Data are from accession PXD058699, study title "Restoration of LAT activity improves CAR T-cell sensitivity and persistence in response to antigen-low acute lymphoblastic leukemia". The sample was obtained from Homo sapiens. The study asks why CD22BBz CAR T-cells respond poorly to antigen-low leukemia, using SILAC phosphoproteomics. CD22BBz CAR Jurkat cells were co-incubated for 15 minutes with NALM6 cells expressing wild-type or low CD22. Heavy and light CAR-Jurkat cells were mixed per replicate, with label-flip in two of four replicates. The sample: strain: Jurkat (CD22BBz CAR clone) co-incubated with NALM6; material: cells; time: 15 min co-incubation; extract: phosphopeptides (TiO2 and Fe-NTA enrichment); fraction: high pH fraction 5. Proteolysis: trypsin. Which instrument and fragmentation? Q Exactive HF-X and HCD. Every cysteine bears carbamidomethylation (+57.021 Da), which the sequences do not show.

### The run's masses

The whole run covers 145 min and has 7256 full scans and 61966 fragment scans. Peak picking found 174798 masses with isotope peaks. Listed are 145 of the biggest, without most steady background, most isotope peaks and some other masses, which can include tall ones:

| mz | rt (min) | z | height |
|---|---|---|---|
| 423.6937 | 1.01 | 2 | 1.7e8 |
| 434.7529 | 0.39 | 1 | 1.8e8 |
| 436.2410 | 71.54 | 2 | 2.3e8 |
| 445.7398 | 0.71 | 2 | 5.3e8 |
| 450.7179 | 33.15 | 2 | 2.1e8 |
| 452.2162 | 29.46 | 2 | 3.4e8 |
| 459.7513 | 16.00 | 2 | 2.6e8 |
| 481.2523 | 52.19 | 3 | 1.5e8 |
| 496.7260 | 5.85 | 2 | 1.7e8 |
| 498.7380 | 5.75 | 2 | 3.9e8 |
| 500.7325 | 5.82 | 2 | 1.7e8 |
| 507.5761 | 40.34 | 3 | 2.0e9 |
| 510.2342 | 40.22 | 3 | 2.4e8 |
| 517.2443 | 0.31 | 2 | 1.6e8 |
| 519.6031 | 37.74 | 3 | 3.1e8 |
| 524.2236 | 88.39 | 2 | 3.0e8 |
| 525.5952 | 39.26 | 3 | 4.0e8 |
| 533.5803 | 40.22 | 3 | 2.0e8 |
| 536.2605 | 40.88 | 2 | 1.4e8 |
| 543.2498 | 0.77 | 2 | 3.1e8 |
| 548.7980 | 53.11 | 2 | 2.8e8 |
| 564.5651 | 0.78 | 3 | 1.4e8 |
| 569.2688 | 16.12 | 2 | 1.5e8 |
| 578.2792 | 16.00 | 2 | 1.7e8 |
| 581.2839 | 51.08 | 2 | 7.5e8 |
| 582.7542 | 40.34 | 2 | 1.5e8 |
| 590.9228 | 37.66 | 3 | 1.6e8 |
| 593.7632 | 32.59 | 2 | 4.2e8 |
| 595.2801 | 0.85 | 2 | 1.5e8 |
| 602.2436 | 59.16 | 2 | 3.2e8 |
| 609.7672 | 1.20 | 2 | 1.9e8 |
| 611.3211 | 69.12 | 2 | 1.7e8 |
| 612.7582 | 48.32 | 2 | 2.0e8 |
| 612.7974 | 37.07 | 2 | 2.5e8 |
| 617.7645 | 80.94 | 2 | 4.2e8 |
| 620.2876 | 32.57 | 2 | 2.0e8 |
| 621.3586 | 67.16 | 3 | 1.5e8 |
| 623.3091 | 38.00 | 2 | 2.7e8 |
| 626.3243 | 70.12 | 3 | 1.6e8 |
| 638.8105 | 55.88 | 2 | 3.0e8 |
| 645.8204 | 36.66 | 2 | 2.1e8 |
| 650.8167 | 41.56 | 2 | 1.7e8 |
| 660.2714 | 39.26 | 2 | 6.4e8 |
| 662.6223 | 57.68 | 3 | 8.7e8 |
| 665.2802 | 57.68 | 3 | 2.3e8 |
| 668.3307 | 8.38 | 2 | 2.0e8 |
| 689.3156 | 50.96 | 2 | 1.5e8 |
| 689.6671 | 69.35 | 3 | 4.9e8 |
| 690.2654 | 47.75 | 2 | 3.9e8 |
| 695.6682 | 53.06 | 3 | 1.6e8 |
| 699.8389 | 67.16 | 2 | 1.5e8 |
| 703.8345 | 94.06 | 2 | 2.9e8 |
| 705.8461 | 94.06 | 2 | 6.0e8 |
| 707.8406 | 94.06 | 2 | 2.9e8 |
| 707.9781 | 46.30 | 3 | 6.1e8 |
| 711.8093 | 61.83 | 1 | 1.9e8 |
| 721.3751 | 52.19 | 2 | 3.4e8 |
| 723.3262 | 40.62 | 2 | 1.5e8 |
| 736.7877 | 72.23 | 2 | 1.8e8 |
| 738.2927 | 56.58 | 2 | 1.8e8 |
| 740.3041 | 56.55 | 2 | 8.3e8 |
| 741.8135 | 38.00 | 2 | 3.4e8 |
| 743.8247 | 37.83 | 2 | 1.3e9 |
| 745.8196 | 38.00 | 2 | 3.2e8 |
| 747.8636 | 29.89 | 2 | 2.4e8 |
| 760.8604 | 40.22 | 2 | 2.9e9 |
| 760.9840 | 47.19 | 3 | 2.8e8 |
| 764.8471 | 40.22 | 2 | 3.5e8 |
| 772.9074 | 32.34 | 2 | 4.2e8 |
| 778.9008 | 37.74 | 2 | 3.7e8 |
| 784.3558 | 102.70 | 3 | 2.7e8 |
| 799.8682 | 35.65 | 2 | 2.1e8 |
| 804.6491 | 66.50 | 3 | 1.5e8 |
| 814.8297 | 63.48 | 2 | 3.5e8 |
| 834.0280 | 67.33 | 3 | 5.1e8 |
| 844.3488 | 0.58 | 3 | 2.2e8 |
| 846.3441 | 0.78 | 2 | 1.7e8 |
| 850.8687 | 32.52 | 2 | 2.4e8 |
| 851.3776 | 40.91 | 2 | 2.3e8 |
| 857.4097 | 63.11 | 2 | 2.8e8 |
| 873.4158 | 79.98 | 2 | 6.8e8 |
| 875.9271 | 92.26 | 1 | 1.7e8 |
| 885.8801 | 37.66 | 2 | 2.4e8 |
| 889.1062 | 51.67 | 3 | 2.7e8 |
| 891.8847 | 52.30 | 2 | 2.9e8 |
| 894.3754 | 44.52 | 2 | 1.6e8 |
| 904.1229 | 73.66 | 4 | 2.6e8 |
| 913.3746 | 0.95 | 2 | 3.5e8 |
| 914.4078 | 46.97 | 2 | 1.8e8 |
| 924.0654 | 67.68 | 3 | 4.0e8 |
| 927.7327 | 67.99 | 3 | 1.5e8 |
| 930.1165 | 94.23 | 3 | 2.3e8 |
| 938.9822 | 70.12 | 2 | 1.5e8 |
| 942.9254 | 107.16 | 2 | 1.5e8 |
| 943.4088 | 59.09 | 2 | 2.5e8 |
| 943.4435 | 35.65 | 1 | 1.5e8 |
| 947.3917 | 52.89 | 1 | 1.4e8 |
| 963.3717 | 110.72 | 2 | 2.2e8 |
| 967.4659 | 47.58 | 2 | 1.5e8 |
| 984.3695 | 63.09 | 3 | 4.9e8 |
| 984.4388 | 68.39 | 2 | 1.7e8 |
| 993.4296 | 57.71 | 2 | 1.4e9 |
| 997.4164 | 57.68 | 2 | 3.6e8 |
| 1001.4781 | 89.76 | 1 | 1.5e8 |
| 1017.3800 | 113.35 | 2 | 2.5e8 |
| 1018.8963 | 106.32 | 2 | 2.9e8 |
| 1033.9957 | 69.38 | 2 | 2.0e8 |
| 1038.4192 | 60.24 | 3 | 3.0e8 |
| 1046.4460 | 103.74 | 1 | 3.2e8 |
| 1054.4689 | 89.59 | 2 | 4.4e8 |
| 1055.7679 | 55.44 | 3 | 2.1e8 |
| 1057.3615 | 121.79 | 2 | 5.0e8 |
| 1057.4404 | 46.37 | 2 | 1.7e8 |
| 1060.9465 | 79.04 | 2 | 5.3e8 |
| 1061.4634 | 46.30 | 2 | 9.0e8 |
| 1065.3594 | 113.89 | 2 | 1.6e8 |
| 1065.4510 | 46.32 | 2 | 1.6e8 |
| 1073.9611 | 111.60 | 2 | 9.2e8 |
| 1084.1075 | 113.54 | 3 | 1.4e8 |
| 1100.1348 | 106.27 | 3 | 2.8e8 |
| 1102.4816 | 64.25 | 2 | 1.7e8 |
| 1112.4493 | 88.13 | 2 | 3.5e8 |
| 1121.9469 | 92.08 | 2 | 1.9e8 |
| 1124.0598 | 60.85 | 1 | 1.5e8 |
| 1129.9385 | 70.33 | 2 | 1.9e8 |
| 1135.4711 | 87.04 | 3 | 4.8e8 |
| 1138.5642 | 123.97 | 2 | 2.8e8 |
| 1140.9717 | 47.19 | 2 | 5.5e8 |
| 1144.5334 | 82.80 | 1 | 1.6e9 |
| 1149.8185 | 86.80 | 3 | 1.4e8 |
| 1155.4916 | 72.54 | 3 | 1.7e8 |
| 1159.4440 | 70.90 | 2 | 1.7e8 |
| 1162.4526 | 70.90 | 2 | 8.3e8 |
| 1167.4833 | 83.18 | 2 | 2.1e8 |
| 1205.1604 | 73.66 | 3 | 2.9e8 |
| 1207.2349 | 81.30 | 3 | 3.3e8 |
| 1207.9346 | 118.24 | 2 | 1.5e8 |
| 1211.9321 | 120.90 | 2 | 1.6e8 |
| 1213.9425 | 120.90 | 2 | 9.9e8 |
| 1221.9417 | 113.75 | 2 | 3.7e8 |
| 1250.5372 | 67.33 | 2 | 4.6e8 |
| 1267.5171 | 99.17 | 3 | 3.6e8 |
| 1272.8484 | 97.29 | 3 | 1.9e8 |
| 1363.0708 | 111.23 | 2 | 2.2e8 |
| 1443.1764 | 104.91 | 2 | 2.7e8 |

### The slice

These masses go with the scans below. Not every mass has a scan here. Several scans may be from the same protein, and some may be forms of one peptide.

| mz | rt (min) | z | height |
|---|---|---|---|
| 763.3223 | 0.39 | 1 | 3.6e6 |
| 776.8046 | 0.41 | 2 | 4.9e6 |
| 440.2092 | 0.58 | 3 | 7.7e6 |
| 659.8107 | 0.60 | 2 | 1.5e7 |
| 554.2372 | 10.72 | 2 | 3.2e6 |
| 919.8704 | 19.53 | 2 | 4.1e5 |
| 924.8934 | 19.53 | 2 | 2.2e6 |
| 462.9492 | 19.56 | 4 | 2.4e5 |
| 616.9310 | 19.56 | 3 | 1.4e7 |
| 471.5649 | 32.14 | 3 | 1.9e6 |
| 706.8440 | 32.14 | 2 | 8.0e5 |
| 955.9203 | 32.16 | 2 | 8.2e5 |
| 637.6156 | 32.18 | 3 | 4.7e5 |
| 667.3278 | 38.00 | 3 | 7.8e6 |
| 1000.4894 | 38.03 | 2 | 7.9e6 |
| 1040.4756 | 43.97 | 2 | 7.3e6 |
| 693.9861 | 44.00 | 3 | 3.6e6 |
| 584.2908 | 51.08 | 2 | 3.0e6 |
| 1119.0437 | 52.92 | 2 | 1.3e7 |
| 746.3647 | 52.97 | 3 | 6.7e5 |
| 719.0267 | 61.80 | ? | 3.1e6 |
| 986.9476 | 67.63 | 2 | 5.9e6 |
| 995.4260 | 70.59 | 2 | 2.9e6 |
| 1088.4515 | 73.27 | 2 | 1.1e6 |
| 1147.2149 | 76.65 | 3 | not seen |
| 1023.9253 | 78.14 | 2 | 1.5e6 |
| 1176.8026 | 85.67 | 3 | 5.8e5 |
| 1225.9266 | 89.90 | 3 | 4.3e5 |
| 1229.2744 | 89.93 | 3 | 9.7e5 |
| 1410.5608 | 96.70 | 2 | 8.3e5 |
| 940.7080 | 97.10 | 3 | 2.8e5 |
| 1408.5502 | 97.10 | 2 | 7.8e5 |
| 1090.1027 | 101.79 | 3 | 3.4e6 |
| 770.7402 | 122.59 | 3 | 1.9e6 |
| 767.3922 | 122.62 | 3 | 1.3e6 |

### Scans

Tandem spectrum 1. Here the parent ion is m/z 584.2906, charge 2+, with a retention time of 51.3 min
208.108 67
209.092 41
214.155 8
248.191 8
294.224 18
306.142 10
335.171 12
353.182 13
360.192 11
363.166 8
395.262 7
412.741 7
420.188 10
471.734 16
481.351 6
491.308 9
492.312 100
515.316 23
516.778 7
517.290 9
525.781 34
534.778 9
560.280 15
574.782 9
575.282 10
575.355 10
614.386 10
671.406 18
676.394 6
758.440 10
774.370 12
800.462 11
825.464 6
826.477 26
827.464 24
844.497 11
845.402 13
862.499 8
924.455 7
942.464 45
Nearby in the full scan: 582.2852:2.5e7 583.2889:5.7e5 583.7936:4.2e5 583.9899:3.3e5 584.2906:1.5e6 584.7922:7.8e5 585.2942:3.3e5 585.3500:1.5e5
Call: QPPATT[Phospho]PPFK[Label:2H(4)] - fairly confident or QPPAT[Phospho]TPPFK[Label:2H(4)] - doubtful
The fragments leave the site open.
Annotation for the first candidate:
- 395.262: y3
- 492.312: y4
- 774.370: y6
- 845.402: y7
- 942.464: y8
- 471.734: y8++
- 575.355: y5-H3PO4
- 676.394: y6-H3PO4
- 844.497: y8-H3PO4
- 924.455: y8-H2O
- 208.108: b2-H2O
- 209.092: b2-NH3
- 306.142: b3-NH3
- 575.282: p-H2O++

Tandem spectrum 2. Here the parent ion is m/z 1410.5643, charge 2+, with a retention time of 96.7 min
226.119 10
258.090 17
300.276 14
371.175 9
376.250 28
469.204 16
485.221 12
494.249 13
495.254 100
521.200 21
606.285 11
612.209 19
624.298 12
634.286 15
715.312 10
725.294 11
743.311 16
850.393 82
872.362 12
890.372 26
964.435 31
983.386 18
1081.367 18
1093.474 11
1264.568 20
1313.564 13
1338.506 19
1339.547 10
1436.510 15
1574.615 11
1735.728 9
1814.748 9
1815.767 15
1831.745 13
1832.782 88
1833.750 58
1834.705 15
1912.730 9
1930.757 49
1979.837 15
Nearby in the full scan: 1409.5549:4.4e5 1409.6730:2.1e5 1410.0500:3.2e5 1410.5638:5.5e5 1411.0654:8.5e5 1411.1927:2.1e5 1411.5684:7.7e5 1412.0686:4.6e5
Call: EEGGPCLFPGSDS[Phospho]WQENPEEPCSK[Label:2H(4)] - fairly confident
Annotation:
- 495.254: y4
- 624.298: y5
- 850.393: y7
- 964.435: y8
- 1093.474: y9
- 1574.615: y12
- 1930.757: y16
- 743.311: b7
- 890.372: b8
- 606.285: y5-H2O
- 1735.728: y15-H3PO4
- 1832.782: y16-H3PO4
- 1912.730: y16-H2O
- 1979.837: y17-H3PO4
- 612.209: b6-H2O
- 725.294: b7-H2O
- 872.362: b8-H2O
- 715.312: a7
- 258.090: internal-PC
- 371.175: internal-PCL
- 469.204: internal-QENP

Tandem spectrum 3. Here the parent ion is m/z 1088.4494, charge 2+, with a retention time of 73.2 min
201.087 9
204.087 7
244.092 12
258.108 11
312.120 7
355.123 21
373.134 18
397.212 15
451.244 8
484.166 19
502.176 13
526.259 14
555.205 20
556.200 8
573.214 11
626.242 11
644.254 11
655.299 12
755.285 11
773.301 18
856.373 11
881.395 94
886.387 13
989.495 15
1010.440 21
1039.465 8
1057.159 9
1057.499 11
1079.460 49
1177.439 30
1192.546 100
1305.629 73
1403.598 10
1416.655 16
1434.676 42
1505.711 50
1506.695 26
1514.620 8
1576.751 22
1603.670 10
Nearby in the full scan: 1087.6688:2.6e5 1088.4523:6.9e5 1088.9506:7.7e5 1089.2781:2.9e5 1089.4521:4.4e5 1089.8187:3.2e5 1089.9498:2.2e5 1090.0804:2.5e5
Call: EDQEAAELLS[Phospho]EPEEESER[Label:13C(6)] - confident
Annotation:
- 397.212: y3
- 526.259: y4
- 655.299: y5
- 881.395: y7
- 1010.440: y8
- 1177.439: y9
- 1403.598: y11
- 1603.670: y13
- 373.134: b3
- 502.176: b4
- 573.214: b5
- 644.254: b6
- 773.301: b7
- 886.387: b8
- 1192.546: y10-H3PO4
- 1305.629: y11-H3PO4
- 1434.676: y12-H3PO4
- 1514.620: y12-H2O
- 1505.711: y13-H3PO4
- 1576.751: y14-H3PO4
- 355.123: b3-H2O
- 484.166: b4-H2O
- 555.205: b5-H2O
- 626.242: b6-H2O
- 755.285: b7-H2O
- 1039.465: p-H3PO4++
- 1079.460: p-H2O++
- 201.087: internal-EA
- 244.092: internal-DQ
- 258.108: internal-QE

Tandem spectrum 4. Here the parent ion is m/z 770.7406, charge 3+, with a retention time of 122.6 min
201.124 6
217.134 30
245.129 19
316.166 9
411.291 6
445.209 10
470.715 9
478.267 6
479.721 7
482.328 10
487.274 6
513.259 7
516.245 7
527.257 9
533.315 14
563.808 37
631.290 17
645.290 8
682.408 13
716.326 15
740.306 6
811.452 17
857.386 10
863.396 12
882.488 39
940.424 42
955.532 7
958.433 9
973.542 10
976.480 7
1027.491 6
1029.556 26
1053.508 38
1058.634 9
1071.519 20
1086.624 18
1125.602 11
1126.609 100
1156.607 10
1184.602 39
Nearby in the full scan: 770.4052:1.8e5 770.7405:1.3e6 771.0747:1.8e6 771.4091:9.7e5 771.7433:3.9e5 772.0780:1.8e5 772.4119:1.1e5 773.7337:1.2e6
Call: SLS[Phospho]R[Label:13C(6)]TPETLLPFAEAEAFLK[Label:2H(4)] - tentative or SLSR[Label:13C(6)]T[Phospho]PETLLPFAEAEAFLK[Label:2H(4)] - tentative
The fragments leave the site open.
Annotation for the first candidate:
- 411.291: y3
- 482.328: y4
- 682.408: y6
- 811.452: y7
- 882.488: y8
- 1029.556: y9
- 1126.609: y10
- 563.808: y10++
- 201.124: b2
- 631.290: b5
- 857.386: b7
- 958.433: b8
- 479.721: b8++
- 1071.519: b9
- 1184.602: b10
- 533.315: b5-H3PO4
- 940.424: b8-H2O
- 470.715: b8-H2O++
- 973.542: b9-H3PO4
- 1053.508: b9-H2O
- 487.274: b9-H3PO4++
- 527.257: b9-H2O++
- 1086.624: b10-H3PO4
- 1156.607: a10
- 217.134: internal-PF-CO
- 245.129: internal-PF
- 316.166: internal-PFA
- 445.209: internal-PFAE
- 516.245: internal-PFAEA
- 645.290: internal-PFAEAE

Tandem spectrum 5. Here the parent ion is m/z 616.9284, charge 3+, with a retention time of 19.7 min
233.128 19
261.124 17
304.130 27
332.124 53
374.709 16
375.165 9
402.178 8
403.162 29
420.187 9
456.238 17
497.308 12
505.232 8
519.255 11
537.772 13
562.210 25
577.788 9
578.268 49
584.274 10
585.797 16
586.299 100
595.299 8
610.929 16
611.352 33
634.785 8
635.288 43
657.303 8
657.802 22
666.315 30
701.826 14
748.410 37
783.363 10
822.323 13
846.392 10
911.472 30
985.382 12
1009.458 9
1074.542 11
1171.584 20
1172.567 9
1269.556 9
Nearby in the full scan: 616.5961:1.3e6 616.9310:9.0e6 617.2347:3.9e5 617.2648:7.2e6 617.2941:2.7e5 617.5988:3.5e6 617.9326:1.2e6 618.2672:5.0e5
Call: QGYACPYYHNS[Phospho]K[Label:2H(4)]DR[Label:13C(6)] - confident
Annotation:
- 846.392: y6
- 1009.458: y7
- 505.232: y7++
- 1269.556: y9
- 635.288: y9++
- 420.187: b4
- 497.308: y4-H3PO4
- 578.268: y4-NH3
- 611.352: y5-H3PO4
- 748.410: y6-H3PO4
- 374.709: y6-H3PO4++
- 911.472: y7-H3PO4
- 456.238: y7-H3PO4++
- 1074.542: y8-H3PO4
- 537.772: y8-H3PO4++
- 1171.584: y9-H3PO4
- 586.299: y9-H3PO4++
- 666.315: y10-H3PO4++
- 701.826: y11-H3PO4++
- 783.363: y12-H3PO4++
- 332.124: b3-NH3
- 402.178: b4-H2O
- 403.162: b4-NH3
- 562.210: b5-H2O
- 822.323: b7-H2O
- 985.382: b8-H2O
- 584.274: p-H3PO4+++
- 610.929: p-H2O+++
- 233.128: internal-PY-CO
- 261.124: internal-PY

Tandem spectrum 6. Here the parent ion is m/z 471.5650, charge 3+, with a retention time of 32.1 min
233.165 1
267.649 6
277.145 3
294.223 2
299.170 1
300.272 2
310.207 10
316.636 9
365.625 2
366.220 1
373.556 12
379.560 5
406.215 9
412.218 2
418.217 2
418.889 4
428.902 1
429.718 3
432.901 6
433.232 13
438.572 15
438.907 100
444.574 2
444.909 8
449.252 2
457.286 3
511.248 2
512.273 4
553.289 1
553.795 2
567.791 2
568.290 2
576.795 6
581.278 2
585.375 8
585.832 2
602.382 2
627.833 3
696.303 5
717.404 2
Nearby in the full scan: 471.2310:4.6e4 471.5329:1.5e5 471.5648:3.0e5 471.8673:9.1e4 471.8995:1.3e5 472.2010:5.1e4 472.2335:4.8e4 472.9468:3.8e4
Call: R[Label:13C(6)]EGS[Phospho]YDR[Label:13C(6)]YLR[Label:13C(6)] - confident
Annotation:
- 294.223: y2
- 457.286: y3
- 310.207: y4++
- 449.252: y6++
- 602.382: y4-NH3
- 717.404: y5-NH3
- 512.273: y8-H3PO4++
- 576.795: y9-H3PO4++
- 418.217: b4-H3PO4
- 581.278: b5-H3PO4
- 696.303: b6-H3PO4
- 429.718: b7-H3PO4++
- 511.248: b8-H3PO4++
- 567.791: b9-H3PO4++
- 438.907: p-H3PO4+++
- 568.290: b9-H3PO4++ isotope

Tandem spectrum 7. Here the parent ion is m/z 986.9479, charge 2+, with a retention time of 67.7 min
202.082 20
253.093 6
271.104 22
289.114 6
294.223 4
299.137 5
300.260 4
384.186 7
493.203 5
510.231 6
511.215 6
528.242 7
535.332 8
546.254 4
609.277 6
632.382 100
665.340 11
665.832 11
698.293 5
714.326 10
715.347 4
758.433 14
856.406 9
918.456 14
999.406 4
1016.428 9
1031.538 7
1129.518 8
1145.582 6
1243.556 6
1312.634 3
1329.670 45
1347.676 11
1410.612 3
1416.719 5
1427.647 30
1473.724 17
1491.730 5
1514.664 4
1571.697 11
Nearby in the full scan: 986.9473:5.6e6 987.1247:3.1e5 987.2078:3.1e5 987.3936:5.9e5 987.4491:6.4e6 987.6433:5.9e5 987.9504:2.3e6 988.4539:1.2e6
Call: NSSLGSPSNLCGS[Phospho]PPGSIR[Label:13C(6)] - confident
Annotation:
- 294.223: y2
- 535.332: y5
- 632.382: y6
- 856.406: y8
- 1016.428: y9
- 1129.518: y10
- 1243.556: y11
- 1427.647: y13
- 714.326: y13++
- 1514.664: y14
- 1571.697: y15
- 202.082: b2
- 289.114: b3
- 546.254: b6
- 758.433: y8-H3PO4
- 918.456: y9-H3PO4
- 999.406: y9-NH3
- 1031.538: y10-H3PO4
- 1145.582: y11-H3PO4
- 1329.670: y13-H3PO4
- 1410.612: y13-NH3
- 665.340: y13-H3PO4++
- 1473.724: y15-H3PO4
- 271.104: b3-H2O
- 384.186: b4-H2O
- 528.242: b6-H2O
- 299.137: internal-PSN

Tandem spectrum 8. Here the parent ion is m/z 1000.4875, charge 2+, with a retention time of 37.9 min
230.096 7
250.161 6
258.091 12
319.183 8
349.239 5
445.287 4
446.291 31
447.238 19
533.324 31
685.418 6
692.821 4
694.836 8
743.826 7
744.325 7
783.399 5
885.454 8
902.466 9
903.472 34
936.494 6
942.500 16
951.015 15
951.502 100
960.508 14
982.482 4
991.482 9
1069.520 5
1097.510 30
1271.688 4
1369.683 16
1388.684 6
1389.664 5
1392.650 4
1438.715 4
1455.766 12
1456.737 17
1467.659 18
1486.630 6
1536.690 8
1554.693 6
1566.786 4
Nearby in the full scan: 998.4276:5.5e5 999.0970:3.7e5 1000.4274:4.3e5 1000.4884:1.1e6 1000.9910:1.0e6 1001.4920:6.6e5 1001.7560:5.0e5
Call: R[Label:13C(6)]SS[Phospho]QPSPTAVPASDSPPTK[Label:2H(4)] - leaning or R[Label:13C(6)]S[Phospho]SQPSPTAVPASDSPPTK[Label:2H(4)] - doubtful
The fragments leave the site open.
Annotation for the first candidate:
- 349.239: y3
- 446.291: y4
- 533.324: y5
- 903.472: y9
- 1271.688: y13
- 1455.766: y15
- 250.161: b2
- 1097.510: b10
- 1467.659: b14
- 1554.693: b15
- 1566.786: y16-NH3
- 319.183: b3-H3PO4
- 447.238: b4-H3PO4
- 1369.683: b14-H3PO4
- 1536.690: b15-H2O
- 1069.520: a10
- 951.502: p-H3PO4++
- 991.482: p-H2O++

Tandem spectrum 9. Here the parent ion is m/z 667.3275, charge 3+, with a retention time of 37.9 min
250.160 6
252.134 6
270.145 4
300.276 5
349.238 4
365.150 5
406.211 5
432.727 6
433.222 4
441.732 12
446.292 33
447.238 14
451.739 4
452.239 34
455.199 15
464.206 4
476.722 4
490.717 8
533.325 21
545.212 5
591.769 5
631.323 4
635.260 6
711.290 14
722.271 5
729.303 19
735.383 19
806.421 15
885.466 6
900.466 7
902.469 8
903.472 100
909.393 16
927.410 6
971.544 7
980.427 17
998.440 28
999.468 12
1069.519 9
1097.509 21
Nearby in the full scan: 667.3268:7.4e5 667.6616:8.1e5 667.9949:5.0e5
Call: R[Label:13C(6)]SS[Phospho]QPSPTAVPASDSPPTK[Label:2H(4)] - leaning or R[Label:13C(6)]S[Phospho]SQPSPTAVPASDSPPTK[Label:2H(4)] - doubtful
The fragments leave the site open.
Annotation for the first candidate:
- 349.238: y3
- 446.292: y4
- 533.325: y5
- 735.383: y7
- 806.421: y8
- 903.472: y9
- 452.239: y9++
- 250.160: b2
- 545.212: b4
- 729.303: b6
- 927.410: b8
- 464.206: b8++
- 998.440: b9
- 1097.509: b10
- 885.466: y9-H2O
- 447.238: b4-H3PO4
- 631.323: b6-H3PO4
- 711.290: b6-H2O
- 909.393: b8-H2O
- 455.199: b8-H2O++
- 900.466: b9-H3PO4
- 980.427: b9-H2O
- 490.717: b9-H2O++
- 1069.519: a10
- 252.134: internal-PTA-H2O
- 270.145: internal-PTA

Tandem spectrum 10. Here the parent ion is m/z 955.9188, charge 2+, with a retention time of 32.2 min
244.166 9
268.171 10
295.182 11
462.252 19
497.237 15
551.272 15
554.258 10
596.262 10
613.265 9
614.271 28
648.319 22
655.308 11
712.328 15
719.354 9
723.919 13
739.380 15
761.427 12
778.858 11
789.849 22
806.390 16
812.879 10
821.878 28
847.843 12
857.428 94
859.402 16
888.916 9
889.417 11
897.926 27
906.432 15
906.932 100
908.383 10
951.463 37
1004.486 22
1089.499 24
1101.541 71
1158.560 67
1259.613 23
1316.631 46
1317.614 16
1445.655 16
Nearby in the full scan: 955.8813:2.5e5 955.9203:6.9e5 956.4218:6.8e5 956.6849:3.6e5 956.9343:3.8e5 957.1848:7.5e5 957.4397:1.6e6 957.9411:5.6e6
Call: GLS[Phospho]QEGTGPPTSAGEGHSR[Label:13C(6)] - confident
Annotation:
- 268.171: y2
- 462.252: y4
- 648.319: y6
- 719.354: y7
- 806.390: y8
- 1004.486: y10
- 1101.541: y11
- 551.272: y11++
- 1158.560: y12
- 1259.613: y13
- 1316.631: y14
- 889.417: y9-H2O
- 778.858: y16-NH3++
- 821.878: y17-H3PO4++
- 497.237: b5-H3PO4
- 554.258: b6-H3PO4
- 655.308: b7-H3PO4
- 712.328: b8-H3PO4
- 906.432: b10-H3PO4
- 906.932: p-H3PO4++

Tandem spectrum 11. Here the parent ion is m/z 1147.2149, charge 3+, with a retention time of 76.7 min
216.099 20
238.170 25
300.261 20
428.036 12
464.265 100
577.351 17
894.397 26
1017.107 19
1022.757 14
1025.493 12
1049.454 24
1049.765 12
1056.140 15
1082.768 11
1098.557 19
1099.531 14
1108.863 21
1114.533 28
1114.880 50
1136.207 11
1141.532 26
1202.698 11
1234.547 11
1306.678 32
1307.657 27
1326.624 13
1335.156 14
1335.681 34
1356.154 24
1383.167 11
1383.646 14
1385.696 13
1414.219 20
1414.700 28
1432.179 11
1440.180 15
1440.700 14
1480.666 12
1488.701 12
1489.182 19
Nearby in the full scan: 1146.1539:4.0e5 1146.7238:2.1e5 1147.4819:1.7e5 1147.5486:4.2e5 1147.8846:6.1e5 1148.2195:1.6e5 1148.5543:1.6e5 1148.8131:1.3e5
Call: GLSQEGTGPPTSAGEGHS[Phospho]R[Label:13C(6)]TEDAAQELLLPESK[Label:2H(4)] - doubtful or GLSQEGTGPPTS[Phospho]AGEGHSR[Label:13C(6)]TEDAAQELLLPESK[Label:2H(4)] - doubtful or GLSQEGTGPPTSAGEGHSR[Label:13C(6)]T[Phospho]EDAAQELLLPESK[Label:2H(4)] - doubtful or GLSQEGTGPPT[Phospho]SAGEGHSR[Label:13C(6)]TEDAAQELLLPESK[Label:2H(4)] - doubtful
The fragments leave the site open.
Annotation for the first candidate:
- 238.170: y2
- 464.265: y4
- 577.351: y5
- 1202.698: y11
- 1025.493: b11
- 1488.701: b29++
- 1306.678: y25-H3PO4++
- 1385.696: y27-H3PO4++
- 1414.219: y28-H3PO4++
- 1326.624: b27-H3PO4++
- 1383.167: b28-H3PO4++
- 1141.532: p-NH3+++
- 216.099: internal-SQ

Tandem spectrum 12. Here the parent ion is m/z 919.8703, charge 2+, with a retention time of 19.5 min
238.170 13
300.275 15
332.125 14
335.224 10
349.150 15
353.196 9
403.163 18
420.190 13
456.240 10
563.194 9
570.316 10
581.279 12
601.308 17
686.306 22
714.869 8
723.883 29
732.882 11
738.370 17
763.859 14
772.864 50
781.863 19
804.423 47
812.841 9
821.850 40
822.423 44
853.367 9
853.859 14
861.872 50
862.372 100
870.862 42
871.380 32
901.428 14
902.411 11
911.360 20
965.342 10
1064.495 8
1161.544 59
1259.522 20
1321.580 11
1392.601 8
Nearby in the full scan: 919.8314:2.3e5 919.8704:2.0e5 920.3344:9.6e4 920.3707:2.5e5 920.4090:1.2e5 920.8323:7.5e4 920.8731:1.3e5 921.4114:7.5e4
Call: QGYACPYYHNS[Phospho]KDR - confident
Annotation:
- 1259.522: y9
- 349.150: b3
- 420.190: b4
- 601.308: y5-H3PO4
- 738.370: y6-H3PO4
- 901.428: y7-H3PO4
- 1064.495: y8-H3PO4
- 1161.544: y9-H3PO4
- 581.279: y9-H3PO4++
- 1321.580: y10-H3PO4
- 1392.601: y11-H3PO4
- 332.125: b3-NH3
- 403.163: b4-NH3
- 563.194: b5-NH3
- 911.360: p-NH3++

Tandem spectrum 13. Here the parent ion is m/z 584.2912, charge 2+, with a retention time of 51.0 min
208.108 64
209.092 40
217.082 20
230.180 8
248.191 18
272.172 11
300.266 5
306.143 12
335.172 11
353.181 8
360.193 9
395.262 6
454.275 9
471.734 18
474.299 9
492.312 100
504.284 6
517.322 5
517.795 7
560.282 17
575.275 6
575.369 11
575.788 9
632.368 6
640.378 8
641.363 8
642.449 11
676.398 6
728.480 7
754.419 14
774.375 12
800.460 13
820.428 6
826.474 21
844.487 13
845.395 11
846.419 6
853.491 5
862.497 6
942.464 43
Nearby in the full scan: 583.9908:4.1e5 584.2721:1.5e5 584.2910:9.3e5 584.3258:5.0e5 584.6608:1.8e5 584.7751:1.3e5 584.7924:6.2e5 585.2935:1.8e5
The same precursor as scan 1 and at about the same time. The peaks in common include that scan's y3, y4, y6, y8 and y8++.
Call: QPPATT[Phospho]PPFK[Label:2H(4)] - tentative or QPPAT[Phospho]TPPFK[Label:2H(4)] - tentative
The fragments leave the site open.
Annotation for the first candidate:
- 395.262: y3
- 492.312: y4
- 774.375: y6
- 942.464: y8
- 471.734: y8++
- 474.299: y4-H2O
- 676.398: y6-H3PO4
- 844.487: y8-H3PO4
- 208.108: b2-H2O
- 209.092: b2-NH3
- 306.143: b3-NH3

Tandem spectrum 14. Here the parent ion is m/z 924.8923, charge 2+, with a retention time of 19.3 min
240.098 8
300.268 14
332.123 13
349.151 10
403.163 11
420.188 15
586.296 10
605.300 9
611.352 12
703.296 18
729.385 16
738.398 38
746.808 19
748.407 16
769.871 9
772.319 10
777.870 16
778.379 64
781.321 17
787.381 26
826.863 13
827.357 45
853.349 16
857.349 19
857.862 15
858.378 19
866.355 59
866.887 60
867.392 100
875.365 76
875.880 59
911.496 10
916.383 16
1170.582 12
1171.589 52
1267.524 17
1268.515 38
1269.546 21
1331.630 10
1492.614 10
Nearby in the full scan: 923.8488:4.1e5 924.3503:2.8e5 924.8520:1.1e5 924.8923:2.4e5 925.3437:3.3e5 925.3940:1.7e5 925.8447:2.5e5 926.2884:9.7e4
Relative to scan 12, this peptide measures about 10.04 Da heavier. The peaks in common include scan 12's b3 and b4. Moved by the same mass: that scan's y9 to 1269.546.
Call: QGYACPYYHNS[Phospho]K[Label:2H(4)]DR[Label:13C(6)] - tentative
Annotation:
- 1269.546: y9
- 349.151: b3
- 420.188: b4
- 611.352: y5-H3PO4
- 748.407: y6-H3PO4
- 1171.589: y9-H3PO4
- 586.296: y9-H3PO4++
- 1331.630: y10-H3PO4
- 332.123: b3-NH3
- 403.163: b4-NH3
- 916.383: p-NH3++

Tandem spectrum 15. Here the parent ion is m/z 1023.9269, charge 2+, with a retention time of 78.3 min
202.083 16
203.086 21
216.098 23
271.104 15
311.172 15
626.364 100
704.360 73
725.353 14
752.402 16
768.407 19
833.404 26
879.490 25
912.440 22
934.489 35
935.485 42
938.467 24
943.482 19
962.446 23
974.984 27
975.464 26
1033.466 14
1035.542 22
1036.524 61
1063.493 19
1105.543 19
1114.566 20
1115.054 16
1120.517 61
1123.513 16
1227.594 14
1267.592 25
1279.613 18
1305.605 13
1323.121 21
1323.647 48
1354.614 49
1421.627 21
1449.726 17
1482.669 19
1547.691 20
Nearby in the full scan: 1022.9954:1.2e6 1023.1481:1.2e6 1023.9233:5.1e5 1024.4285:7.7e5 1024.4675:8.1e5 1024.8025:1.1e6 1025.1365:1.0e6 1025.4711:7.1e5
Call: NSSLGS[Phospho]PSNLCGS[Phospho]PPGSIR - tentative or NSS[Phospho]LGSPSNLCGS[Phospho]PPGSIR - doubtful
The fragments leave the site open.
Annotation for the first candidate:
- 626.364: y6
- 1123.513: y10
- 1421.627: y13
- 202.083: b2
- 752.402: y8-H3PO4
- 912.440: y9-H3PO4
- 1323.647: y13-H3PO4
- 1547.691: y15-H3PO4
- 271.104: b3-H2O

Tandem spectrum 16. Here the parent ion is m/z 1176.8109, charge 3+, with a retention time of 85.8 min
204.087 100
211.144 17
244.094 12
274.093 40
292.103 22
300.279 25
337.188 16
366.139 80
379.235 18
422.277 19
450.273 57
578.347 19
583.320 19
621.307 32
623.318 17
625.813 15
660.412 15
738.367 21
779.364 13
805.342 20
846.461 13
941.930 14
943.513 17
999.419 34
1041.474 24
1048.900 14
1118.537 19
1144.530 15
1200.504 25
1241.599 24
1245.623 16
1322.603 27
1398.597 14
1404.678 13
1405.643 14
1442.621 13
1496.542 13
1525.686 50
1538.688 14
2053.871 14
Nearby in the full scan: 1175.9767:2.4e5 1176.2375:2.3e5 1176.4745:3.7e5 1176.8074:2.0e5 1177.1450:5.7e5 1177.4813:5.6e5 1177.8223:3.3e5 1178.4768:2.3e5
Call: LPPAAPIADSENNNS[Phospho]T[Phospho]MASASEGEM[Oxidation]ECGQELK[Label:2H(4)] - doubtful or LPPAAPIADSENNNSTM[Oxidation]AS[Phospho]AS[Phospho]EGEMECGQELK[Label:2H(4)] - doubtful or LPPAAPIADSENNNS[Phospho]TM[Oxidation]ASAS[Phospho]EGEMECGQELK[Label:2H(4)] - doubtful or LPPAAPIADSENNNST[Phospho]M[Oxidation]ASAS[Phospho]EGEMECGQELK[Label:2H(4)] - doubtful
The fragments leave the site open.
Annotation for the first candidate:
- 578.347: y5
- 738.367: y6
- 1200.504: y10
- 211.144: b2
- 379.235: b4
- 450.273: b5
- 660.412: b7
- 846.461: b9
- 1404.678: b14
- 1398.597: y12-H2O
- 422.277: a5
- 337.188: internal-PPAA

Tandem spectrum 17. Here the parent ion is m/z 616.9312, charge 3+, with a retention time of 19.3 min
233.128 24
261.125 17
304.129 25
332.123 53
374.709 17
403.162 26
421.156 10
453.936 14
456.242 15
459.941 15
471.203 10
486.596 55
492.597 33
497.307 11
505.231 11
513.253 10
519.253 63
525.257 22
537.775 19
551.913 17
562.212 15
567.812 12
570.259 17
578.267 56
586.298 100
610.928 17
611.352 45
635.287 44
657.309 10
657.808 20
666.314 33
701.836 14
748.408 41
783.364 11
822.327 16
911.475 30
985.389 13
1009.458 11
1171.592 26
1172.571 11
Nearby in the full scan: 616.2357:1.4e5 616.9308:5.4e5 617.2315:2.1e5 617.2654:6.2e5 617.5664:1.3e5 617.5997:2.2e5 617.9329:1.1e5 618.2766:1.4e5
Same precursor as scan 5 and at about the same time. Recurring here: that scan's y7, y7++ and y9++.
Call: QGYACPYYHNS[Phospho]K[Label:2H(4)]DR[Label:13C(6)] - confident
Annotation:
- 1009.458: y7
- 505.231: y7++
- 635.287: y9++
- 497.307: y4-H3PO4
- 578.267: y4-NH3
- 611.352: y5-H3PO4
- 748.408: y6-H3PO4
- 374.709: y6-H3PO4++
- 911.475: y7-H3PO4
- 456.242: y7-H3PO4++
- 537.775: y8-H3PO4++
- 1171.592: y9-H3PO4
- 586.298: y9-H3PO4++
- 666.314: y10-H3PO4++
- 701.836: y11-H3PO4++
- 783.364: y12-H3PO4++
- 332.123: b3-NH3
- 403.162: b4-NH3
- 562.212: b5-H2O
- 822.327: b7-H2O
- 985.389: b8-H2O
- 610.928: p-H2O+++
- 233.128: internal-PY-CO
- 261.125: internal-PY
- 421.156: internal-CPY

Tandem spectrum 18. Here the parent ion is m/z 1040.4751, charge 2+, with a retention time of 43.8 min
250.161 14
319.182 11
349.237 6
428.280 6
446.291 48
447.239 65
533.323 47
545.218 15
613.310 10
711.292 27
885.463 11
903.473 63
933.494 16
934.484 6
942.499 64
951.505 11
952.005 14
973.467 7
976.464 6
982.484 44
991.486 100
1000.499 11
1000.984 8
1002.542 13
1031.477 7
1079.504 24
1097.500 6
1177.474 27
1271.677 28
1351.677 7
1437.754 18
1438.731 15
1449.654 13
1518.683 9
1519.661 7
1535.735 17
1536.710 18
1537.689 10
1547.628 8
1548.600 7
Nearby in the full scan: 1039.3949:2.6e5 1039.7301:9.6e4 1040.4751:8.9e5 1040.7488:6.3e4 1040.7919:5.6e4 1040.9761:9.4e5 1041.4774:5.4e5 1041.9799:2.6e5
Call: R[Label:13C(6)]SS[Phospho]QPS[Phospho]PTAVPASDSPPTK[Label:2H(4)] - leaning or R[Label:13C(6)]S[Phospho]SQPS[Phospho]PTAVPASDSPPTK[Label:2H(4)] - doubtful
The fragments leave the site open.
Annotation for the first candidate:
- 349.237: y3
- 446.291: y4
- 533.323: y5
- 903.473: y9
- 1002.542: y10
- 1271.677: y13
- 1535.735: y15
- 250.161: b2
- 545.218: b4
- 1177.474: b10
- 1547.628: b14
- 428.280: y4-H2O
- 885.463: y9-H2O
- 1437.754: y15-H3PO4
- 319.182: b3-H3PO4
- 447.239: b4-H3PO4
- 711.292: b6-H3PO4
- 1079.504: b10-H3PO4
- 1449.654: b14-H3PO4
- 991.486: p-H3PO4++
- 1031.477: p-H2O++

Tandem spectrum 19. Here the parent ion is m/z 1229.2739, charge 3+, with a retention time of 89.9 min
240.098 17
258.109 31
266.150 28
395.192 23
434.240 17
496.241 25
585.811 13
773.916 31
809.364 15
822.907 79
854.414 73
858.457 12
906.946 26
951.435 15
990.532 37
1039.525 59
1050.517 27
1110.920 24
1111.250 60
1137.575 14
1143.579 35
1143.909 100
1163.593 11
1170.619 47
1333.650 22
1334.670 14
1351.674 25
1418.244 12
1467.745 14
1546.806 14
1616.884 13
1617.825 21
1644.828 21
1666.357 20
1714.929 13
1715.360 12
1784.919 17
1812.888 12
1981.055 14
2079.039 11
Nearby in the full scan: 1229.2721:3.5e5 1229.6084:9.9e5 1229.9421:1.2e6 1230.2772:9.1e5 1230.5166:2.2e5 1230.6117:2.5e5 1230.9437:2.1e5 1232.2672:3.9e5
Call: EQPPAETPTDAAVLTSPPAPAPPVT[Phospho]PSK[Label:2H(4)]PMAGTTDR[Label:13C(6)] - fairly confident
Annotation:
- 854.414: y8
- 1170.619: y11
- 585.811: y11++
- 1644.828: y15
- 822.907: y15++
- 1812.888: y17
- 906.946: y17++
- 1039.525: y20++
- 1617.825: y32++
- 1666.357: y33++
- 1143.579: y34+++
- 258.109: b2
- 951.435: b9
- 1546.806: y15-H3PO4
- 773.916: y15-H3PO4++
- 1714.929: y17-H3PO4
- 990.532: y20-H3PO4++
- 1418.244: y29-H3PO4++
- 240.098: b2-H2O
- 266.150: internal-PPA
- 395.192: internal-PPAE
- 434.240: internal-PPAPA
- 496.241: internal-PPAET
- 1143.909: y34+++ isotope

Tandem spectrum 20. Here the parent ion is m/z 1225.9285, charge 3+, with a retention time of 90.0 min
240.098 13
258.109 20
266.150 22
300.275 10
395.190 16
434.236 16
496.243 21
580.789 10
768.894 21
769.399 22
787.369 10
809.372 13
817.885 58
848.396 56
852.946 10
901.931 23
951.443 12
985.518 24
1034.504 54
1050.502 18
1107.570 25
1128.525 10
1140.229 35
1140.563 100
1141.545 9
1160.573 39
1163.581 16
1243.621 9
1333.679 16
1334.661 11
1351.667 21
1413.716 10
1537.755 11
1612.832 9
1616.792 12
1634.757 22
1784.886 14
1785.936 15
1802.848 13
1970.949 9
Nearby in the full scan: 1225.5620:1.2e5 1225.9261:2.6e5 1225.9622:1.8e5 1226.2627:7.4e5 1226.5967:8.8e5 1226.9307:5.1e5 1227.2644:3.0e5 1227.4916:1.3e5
Compared with scan 19, this peptide measures about 10.04 Da lighter. Shared peaks include that scan's b2 and b9. Shifted by that mass, divided by the ion's charge: that scan's y11 to 1160.573, y11++ to 580.789, y15 to 1634.757, y15++ to 817.885, y17++ to 901.931.
Call: EQPPAETPTDAAVLTSPPAPAPPVT[Phospho]PSKPMAGTTDR - fairly confident
Annotation:
- 848.396: y8
- 1160.573: y11
- 580.789: y11++
- 1634.757: y15
- 817.885: y15++
- 901.931: y17++
- 1034.504: y20++
- 1128.525: y22++
- 1140.229: y34+++
- 258.109: b2
- 951.443: b9
- 1970.949: b20
- 1243.621: y12-H3PO4
- 768.894: y15-H3PO4++
- 809.372: y15-NH3++
- 852.946: y17-H3PO4++
- 985.518: y20-H3PO4++
- 240.098: b2-H2O
- 1784.886: b18-H2O
- 266.150: internal-PPA
- 395.190: internal-PPAE
- 496.243: internal-PPAET
- 769.399: y15-H3PO4++ isotope
- 1140.563: y34+++ isotope

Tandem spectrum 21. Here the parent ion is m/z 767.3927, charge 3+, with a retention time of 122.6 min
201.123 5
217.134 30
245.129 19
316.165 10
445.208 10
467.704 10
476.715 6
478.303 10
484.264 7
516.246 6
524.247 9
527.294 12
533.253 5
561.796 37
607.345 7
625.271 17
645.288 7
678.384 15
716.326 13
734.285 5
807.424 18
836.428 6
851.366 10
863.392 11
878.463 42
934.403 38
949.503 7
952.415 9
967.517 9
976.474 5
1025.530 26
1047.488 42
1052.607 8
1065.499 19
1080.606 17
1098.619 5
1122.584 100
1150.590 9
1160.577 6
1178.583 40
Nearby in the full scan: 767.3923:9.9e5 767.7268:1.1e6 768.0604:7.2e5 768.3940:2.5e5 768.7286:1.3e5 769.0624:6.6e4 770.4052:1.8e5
Call: SLS[Phospho]RTPETLLPFAEAEAFLK - tentative or SLSRT[Phospho]PETLLPFAEAEAFLK - tentative
The fragments leave the site open.
Annotation for the first candidate:
- 478.303: y4
- 607.345: y5
- 678.384: y6
- 807.424: y7
- 878.463: y8
- 1025.530: y9
- 1122.584: y10
- 561.796: y10++
- 201.123: b2
- 625.271: b5
- 851.366: b7
- 952.415: b8
- 476.715: b8++
- 1065.499: b9
- 533.253: b9++
- 1178.583: b10
- 527.294: b5-H3PO4
- 934.403: b8-H2O
- 467.704: b8-H2O++
- 967.517: b9-H3PO4
- 1047.488: b9-H2O
- 484.264: b9-H3PO4++
- 524.247: b9-H2O++
- 1080.606: b10-H3PO4
- 1160.577: b10-H2O
- 1150.590: p++
- 217.134: internal-PF-CO
- 245.129: internal-PF
- 316.165: internal-PFA
- 445.208: internal-PFAE
- 516.246: internal-PFAEA
- 645.288: internal-PFAEAE

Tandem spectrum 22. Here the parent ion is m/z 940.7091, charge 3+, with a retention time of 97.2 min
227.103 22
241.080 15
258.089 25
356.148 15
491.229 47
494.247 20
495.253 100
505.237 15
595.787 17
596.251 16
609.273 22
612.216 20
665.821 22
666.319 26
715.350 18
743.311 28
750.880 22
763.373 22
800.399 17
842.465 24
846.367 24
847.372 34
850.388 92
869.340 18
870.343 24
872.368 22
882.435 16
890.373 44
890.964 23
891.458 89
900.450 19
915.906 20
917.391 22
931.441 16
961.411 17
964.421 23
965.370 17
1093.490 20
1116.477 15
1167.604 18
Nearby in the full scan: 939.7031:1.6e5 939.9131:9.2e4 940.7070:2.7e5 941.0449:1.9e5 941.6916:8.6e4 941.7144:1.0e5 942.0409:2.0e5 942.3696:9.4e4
The same neutral mass as scan 2, in a different charge state and at about the same time. Shared peaks include that scan's b7, b8, y4, y7, y8 and y9.
Call: EEGGPCLFPGSDS[Phospho]WQENPEEPCSK[Label:2H(4)] - leaning or EEGGPCLFPGS[Phospho]DSWQENPEEPCSK[Label:2H(4)] - doubtful
The fragments leave the site open.
Annotation for the first candidate:
- 495.253: y4
- 850.388: y7
- 964.421: y8
- 1093.490: y9
- 743.311: b7
- 890.373: b8
- 241.080: b2-H2O
- 612.216: b6-H2O
- 872.368: b8-H2O
- 356.148: internal-PEE

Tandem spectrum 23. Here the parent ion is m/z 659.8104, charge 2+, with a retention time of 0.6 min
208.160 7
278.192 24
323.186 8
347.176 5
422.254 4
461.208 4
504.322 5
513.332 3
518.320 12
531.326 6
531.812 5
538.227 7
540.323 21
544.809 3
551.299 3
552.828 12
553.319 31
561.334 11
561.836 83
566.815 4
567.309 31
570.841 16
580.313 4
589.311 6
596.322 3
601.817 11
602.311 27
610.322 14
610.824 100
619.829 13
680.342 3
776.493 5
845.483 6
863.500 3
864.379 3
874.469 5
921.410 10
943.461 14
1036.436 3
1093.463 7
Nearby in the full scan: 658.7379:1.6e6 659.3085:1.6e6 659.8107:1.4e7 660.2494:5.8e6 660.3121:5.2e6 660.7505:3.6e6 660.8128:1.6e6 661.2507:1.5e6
Call: DR[Label:13C(6)]S[Phospho]PIR[Label:13C(6)]GS[Phospho]PR[Label:13C(6)] - leaning
Annotation:
- 278.192: y2
- 874.469: y7
- 776.493: y7-H3PO4
- 553.319: y9-H3PO4++
- 347.176: b3-H3PO4
- 943.461: b8-H3PO4
- 610.824: p-H3PO4++

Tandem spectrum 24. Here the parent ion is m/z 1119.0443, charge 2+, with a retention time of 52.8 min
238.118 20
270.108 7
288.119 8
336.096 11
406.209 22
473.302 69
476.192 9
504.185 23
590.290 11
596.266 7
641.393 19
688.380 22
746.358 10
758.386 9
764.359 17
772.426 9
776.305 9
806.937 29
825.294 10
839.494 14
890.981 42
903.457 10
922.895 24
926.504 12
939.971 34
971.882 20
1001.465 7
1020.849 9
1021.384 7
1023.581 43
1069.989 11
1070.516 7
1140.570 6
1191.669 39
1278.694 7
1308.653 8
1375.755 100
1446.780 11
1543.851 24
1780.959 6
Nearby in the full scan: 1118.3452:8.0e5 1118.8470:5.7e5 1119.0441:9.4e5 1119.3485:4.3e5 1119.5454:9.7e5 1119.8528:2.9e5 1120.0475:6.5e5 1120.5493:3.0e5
Call: ESAAPAS[Phospho]PAPSPAPSPTPAPPQK[Label:2H(4)] - confident
Annotation:
- 473.302: y4
- 641.393: y6
- 839.494: y8
- 1023.581: y10
- 1191.669: y12
- 1278.694: y13
- 1375.755: y14
- 688.380: y14++
- 1446.780: y15
- 1543.851: y16
- 772.426: y16++
- 939.971: y19++
- 288.119: b3
- 806.937: y17-H3PO4++
- 1780.959: y19-H3PO4
- 890.981: y19-H3PO4++
- 926.504: y20-H3PO4++
- 270.108: b3-H2O
- 596.266: b7-H3PO4
- 764.359: b9-H3PO4
- 336.096: internal-PAS[Phospho]
- 504.185: internal-PAS[Phospho]PA

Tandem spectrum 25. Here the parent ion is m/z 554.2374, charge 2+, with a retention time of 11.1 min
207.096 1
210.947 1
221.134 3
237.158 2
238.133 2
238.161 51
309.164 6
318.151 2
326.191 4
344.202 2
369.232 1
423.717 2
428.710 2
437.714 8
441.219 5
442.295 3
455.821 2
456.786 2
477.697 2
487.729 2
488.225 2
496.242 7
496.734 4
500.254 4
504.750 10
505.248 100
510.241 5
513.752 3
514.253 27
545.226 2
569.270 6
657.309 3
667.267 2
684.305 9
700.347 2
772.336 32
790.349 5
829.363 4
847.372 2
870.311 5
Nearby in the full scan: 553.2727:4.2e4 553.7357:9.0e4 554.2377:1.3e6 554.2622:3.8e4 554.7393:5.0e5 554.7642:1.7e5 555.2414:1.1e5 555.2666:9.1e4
Call: YR[Label:13C(6)]DS[Phospho]FDGR[Label:13C(6)] - confident
Annotation:
- 238.161: y2
- 500.254: y4
- 326.191: b2
- 441.219: b3
- 870.311: b6
- 221.134: y2-NH3
- 569.270: y5-H3PO4
- 684.305: y6-H3PO4
- 423.717: y7-H3PO4++
- 309.164: b2-NH3
- 510.241: b4-H3PO4
- 657.309: b5-H3PO4
- 772.336: b6-H3PO4
- 829.363: b7-H3PO4
- 505.248: p-H3PO4++
- 545.226: p-H2O++

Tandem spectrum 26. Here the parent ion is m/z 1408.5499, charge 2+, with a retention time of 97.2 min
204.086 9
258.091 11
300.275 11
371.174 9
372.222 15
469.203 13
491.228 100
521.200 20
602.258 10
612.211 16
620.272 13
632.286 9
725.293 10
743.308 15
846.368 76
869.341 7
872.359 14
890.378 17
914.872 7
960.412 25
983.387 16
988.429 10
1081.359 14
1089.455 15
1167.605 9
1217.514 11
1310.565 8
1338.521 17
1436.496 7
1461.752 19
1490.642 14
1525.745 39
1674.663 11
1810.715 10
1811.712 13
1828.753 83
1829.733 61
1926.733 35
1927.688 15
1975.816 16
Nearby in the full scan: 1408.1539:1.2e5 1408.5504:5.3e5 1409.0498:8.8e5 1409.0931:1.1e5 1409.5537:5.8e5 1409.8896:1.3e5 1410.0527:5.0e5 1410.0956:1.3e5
Against scan 2, the neutral mass is about 4.03 Da lighter. Recurring here: that scan's b7 and b8. Moved by the same mass: scan 2's y4 to 491.228, y5 to 620.272, y7 to 846.368, y8 to 960.412, y9 to 1089.455.
Call: EEGGPCLFPGS[Phospho]DSWQENPEEPCSK - leaning or EEGGPCLFPGSDS[Phospho]WQENPEEPCSK - doubtful
The fragments leave the site open.
Annotation for the first candidate:
- 491.228: y4
- 620.272: y5
- 846.368: y7
- 960.412: y8
- 1089.455: y9
- 1217.514: y10
- 1490.642: y12
- 1926.733: y16
- 743.308: b7
- 890.378: b8
- 602.258: y5-H2O
- 1674.663: y14-H3PO4
- 1828.753: y16-H3PO4
- 914.872: y16-H3PO4++
- 1975.816: y17-H3PO4
- 612.211: b6-H2O
- 725.293: b7-H2O
- 872.359: b8-H2O
- 258.091: internal-PC
- 371.174: internal-PCL
- 469.203: internal-QENP

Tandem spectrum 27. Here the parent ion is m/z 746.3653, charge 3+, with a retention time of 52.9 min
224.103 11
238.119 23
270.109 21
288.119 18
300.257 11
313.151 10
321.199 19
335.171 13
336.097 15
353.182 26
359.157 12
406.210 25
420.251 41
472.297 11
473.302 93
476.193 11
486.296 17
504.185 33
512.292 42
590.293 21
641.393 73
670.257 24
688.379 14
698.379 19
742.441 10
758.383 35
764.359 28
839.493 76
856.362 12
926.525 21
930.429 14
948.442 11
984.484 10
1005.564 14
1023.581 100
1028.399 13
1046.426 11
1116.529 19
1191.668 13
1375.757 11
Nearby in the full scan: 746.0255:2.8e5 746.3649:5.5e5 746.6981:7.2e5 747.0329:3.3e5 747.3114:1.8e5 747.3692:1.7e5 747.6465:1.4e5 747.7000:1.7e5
The same neutral mass as scan 24, at another charge and at about the same time. Shared peaks include scan 24's b3, y4, y6, y8, y10, y12, y14 and y14++.
Call: ESAAPAS[Phospho]PAPSPAPSPTPAPPQK[Label:2H(4)] - fairly confident
Annotation:
- 473.302: y4
- 641.393: y6
- 321.199: y6++
- 742.441: y7
- 839.493: y8
- 420.251: y8++
- 926.525: y9
- 1023.581: y10
- 512.292: y10++
- 1191.668: y12
- 1375.757: y14
- 688.379: y14++
- 288.119: b3
- 359.157: b4
- 1046.426: b11
- 1005.564: y10-H2O
- 270.109: b3-H2O
- 764.359: b9-H3PO4
- 948.442: b11-H3PO4
- 1116.529: b13-H3PO4
- 336.097: internal-PAS[Phospho]
- 353.182: internal-PAPS
- 504.185: internal-PAS[Phospho]PA

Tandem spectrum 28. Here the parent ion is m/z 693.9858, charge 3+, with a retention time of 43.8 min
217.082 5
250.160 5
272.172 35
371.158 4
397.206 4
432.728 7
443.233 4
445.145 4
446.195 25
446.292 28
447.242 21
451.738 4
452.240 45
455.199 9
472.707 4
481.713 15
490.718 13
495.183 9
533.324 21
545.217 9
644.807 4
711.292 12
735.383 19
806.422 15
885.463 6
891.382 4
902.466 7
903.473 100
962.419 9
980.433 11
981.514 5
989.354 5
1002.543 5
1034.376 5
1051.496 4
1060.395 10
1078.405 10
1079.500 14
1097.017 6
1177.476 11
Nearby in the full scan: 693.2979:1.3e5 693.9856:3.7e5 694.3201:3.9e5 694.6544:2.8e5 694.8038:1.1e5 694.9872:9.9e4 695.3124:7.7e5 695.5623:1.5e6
Call: R[Label:13C(6)]SS[Phospho]QPS[Phospho]PTAVPASDSPPTK[Label:2H(4)] - leaning or R[Label:13C(6)]S[Phospho]SQPS[Phospho]PTAVPASDSPPTK[Label:2H(4)] - doubtful
The fragments leave the site open.
Annotation for the first candidate:
- 446.292: y4
- 533.324: y5
- 735.383: y7
- 806.422: y8
- 903.473: y9
- 452.240: y9++
- 1002.543: y10
- 250.160: b2
- 545.217: b4
- 1078.405: b9
- 1177.476: b10
- 885.463: y9-H2O
- 443.233: y9-H2O++
- 447.242: b4-H3PO4
- 711.292: b6-H3PO4
- 989.354: b8-H2O
- 455.199: b8-H3PO4++
- 495.183: b8-H2O++
- 980.433: b9-H3PO4
- 1060.395: b9-H2O
- 490.718: b9-H3PO4++
- 1079.500: b10-H3PO4
- 371.158: internal-PASD

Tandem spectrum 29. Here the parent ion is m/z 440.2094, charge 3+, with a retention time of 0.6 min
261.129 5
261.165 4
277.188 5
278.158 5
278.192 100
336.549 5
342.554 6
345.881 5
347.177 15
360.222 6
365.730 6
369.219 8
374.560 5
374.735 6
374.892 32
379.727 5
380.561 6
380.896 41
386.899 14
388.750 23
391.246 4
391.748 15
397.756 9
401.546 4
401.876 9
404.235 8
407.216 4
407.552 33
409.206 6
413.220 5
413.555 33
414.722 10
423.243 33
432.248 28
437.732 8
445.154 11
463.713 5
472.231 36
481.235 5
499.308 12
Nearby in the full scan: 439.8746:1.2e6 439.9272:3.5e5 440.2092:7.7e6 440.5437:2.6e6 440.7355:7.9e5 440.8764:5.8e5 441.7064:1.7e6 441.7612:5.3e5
Call: DR[Label:13C(6)]S[Phospho]PIR[Label:13C(6)]GS[Phospho]PR[Label:13C(6)] - tentative
Annotation:
- 278.192: y2
- 437.732: y7++
- 278.158: b2
- 445.154: b3
- 409.206: b6++
- 261.165: y2-NH3
- 404.235: y4-H3PO4
- 388.750: y7-H3PO4++
- 261.129: b2-NH3
- 347.177: b3-H3PO4
- 360.222: b6-H3PO4++
- 472.231: b8-H3PO4++
- 407.552: p-H3PO4+++

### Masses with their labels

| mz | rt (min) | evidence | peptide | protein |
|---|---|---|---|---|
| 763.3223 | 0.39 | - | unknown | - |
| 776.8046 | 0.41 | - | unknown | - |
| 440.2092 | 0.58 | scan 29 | DR[Label:13C(6)]S[Phospho]PIR[Label:13C(6)]GS[Phospho]PR[Label:13C(6)] (uncertain) | NCOA5, if the peptide is right |
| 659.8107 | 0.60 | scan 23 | DR[Label:13C(6)]S[Phospho]PIR[Label:13C(6)]GS[Phospho]PR[Label:13C(6)] (uncertain) | NCOA5, if the peptide is right |
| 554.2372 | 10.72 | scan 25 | YR[Label:13C(6)]DS[Phospho]FDGR[Label:13C(6)] | NCOA5 |
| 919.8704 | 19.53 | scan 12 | QGYACPYYHNS[Phospho]KDR | UNK |
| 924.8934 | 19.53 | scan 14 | QGYACPYYHNS[Phospho]K[Label:2H(4)]DR[Label:13C(6)] (uncertain) | UNK, if the peptide is right |
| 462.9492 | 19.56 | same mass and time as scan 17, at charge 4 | QGYACPYYHNS[Phospho]K[Label:2H(4)]DR[Label:13C(6)] | UNK |
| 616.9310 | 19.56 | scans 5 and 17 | QGYACPYYHNS[Phospho]K[Label:2H(4)]DR[Label:13C(6)] | UNK |
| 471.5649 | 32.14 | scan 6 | R[Label:13C(6)]EGS[Phospho]YDR[Label:13C(6)]YLR[Label:13C(6)] | NCOA5 |
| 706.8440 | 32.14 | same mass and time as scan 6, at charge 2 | R[Label:13C(6)]EGS[Phospho]YDR[Label:13C(6)]YLR[Label:13C(6)] | NCOA5 |
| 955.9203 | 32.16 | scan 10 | GLS[Phospho]QEGTGPPTSAGEGHSR[Label:13C(6)] | RNF213 |
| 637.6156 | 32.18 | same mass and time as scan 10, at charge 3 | GLS[Phospho]QEGTGPPTSAGEGHSR[Label:13C(6)] | RNF213 |
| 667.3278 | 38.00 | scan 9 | R[Label:13C(6)]SS[Phospho]QPSPTAVPASDSPPTK[Label:2H(4)] (site uncertain) | MAP7D1 |
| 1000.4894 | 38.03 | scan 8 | R[Label:13C(6)]SS[Phospho]QPSPTAVPASDSPPTK[Label:2H(4)] (site uncertain) | MAP7D1 |
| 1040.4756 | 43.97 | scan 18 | R[Label:13C(6)]SS[Phospho]QPS[Phospho]PTAVPASDSPPTK[Label:2H(4)] (site uncertain) | MAP7D1 |
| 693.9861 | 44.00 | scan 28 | R[Label:13C(6)]SS[Phospho]QPS[Phospho]PTAVPASDSPPTK[Label:2H(4)] (site uncertain) | MAP7D1 |
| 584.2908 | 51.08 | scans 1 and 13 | QPPATT[Phospho]PPFK[Label:2H(4)] (site uncertain) | RNF213 |
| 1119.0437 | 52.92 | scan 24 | ESAAPAS[Phospho]PAPSPAPSPTPAPPQK[Label:2H(4)] | MAP7D1 |
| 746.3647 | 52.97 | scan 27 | ESAAPAS[Phospho]PAPSPAPSPTPAPPQK[Label:2H(4)] | MAP7D1 |
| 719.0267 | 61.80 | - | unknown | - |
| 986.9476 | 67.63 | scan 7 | NSSLGSPSNLCGS[Phospho]PPGSIR[Label:13C(6)] | UNK |
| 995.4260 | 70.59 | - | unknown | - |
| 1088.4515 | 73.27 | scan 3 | EDQEAAELLS[Phospho]EPEEESER[Label:13C(6)] | RNF213 |
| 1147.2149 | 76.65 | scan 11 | GLSQEGTGPPTSAGEGHS[Phospho]R[Label:13C(6)]TEDAAQELLLPESK[Label:2H(4)] (only a guess) | RNF213, if the peptide is right |
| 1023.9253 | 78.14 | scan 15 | NSSLGS[Phospho]PSNLCGS[Phospho]PPGSIR (site uncertain) | UNK |
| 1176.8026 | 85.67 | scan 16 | LPPAAPIADSENNNS[Phospho]T[Phospho]MASASEGEM[Oxidation]ECGQELK[Label:2H(4)] (only a guess) | RNF213, if the peptide is right |
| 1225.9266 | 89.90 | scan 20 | EQPPAETPTDAAVLTSPPAPAPPVT[Phospho]PSKPMAGTTDR | MAP7D1 |
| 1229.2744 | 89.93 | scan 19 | EQPPAETPTDAAVLTSPPAPAPPVT[Phospho]PSK[Label:2H(4)]PMAGTTDR[Label:13C(6)] | MAP7D1 |
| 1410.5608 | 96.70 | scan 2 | EEGGPCLFPGSDS[Phospho]WQENPEEPCSK[Label:2H(4)] | RNF213 |
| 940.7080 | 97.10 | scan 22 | EEGGPCLFPGSDS[Phospho]WQENPEEPCSK[Label:2H(4)] (site uncertain) | RNF213 |
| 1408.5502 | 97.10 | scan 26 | EEGGPCLFPGS[Phospho]DSWQENPEEPCSK (site uncertain) | RNF213 |
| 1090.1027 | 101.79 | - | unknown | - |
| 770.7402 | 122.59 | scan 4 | SLS[Phospho]R[Label:13C(6)]TPETLLPFAEAEAFLK[Label:2H(4)] (site uncertain) | MAP7D1 |
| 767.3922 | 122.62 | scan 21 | SLS[Phospho]RTPETLLPFAEAEAFLK (site uncertain) | MAP7D1 |

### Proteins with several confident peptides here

- Scans 1, 2, 3, 10, 13, 22 and 26: 4 peptides of E3 ubiquitin-protein ligase RNF213 (RNF213, Q63HN8). These scans cover residues 57-80, 215-233, 298-307 and 1249-1266 of its 5207 residues. Scans 11 and 16 may belong here too.
- Scans 4, 8, 9, 18, 19, 20, 21, 24, 27 and 28: 4 peptides of MAP7 domain-containing protein 1 (MAP7D1, Q3KQU3). These scans cover residues 111-129, 538-596 and 809-828 of its 841 residues.
- Scans 5, 7, 12, 15 and 17: 2 peptides of RING finger protein unkempt homolog (UNK, Q9C0B0). These scans cover residues 230-243 and 373-391 of its 810 residues. Scan 14 may belong here too.
- Scans 6 and 25: 2 peptides of Nuclear receptor coactivator 5 (NCOA5, Q9HCD5). These scans cover residues 123-132 and 148-155 of its 579 residues. Scans 23 and 29 may belong here too.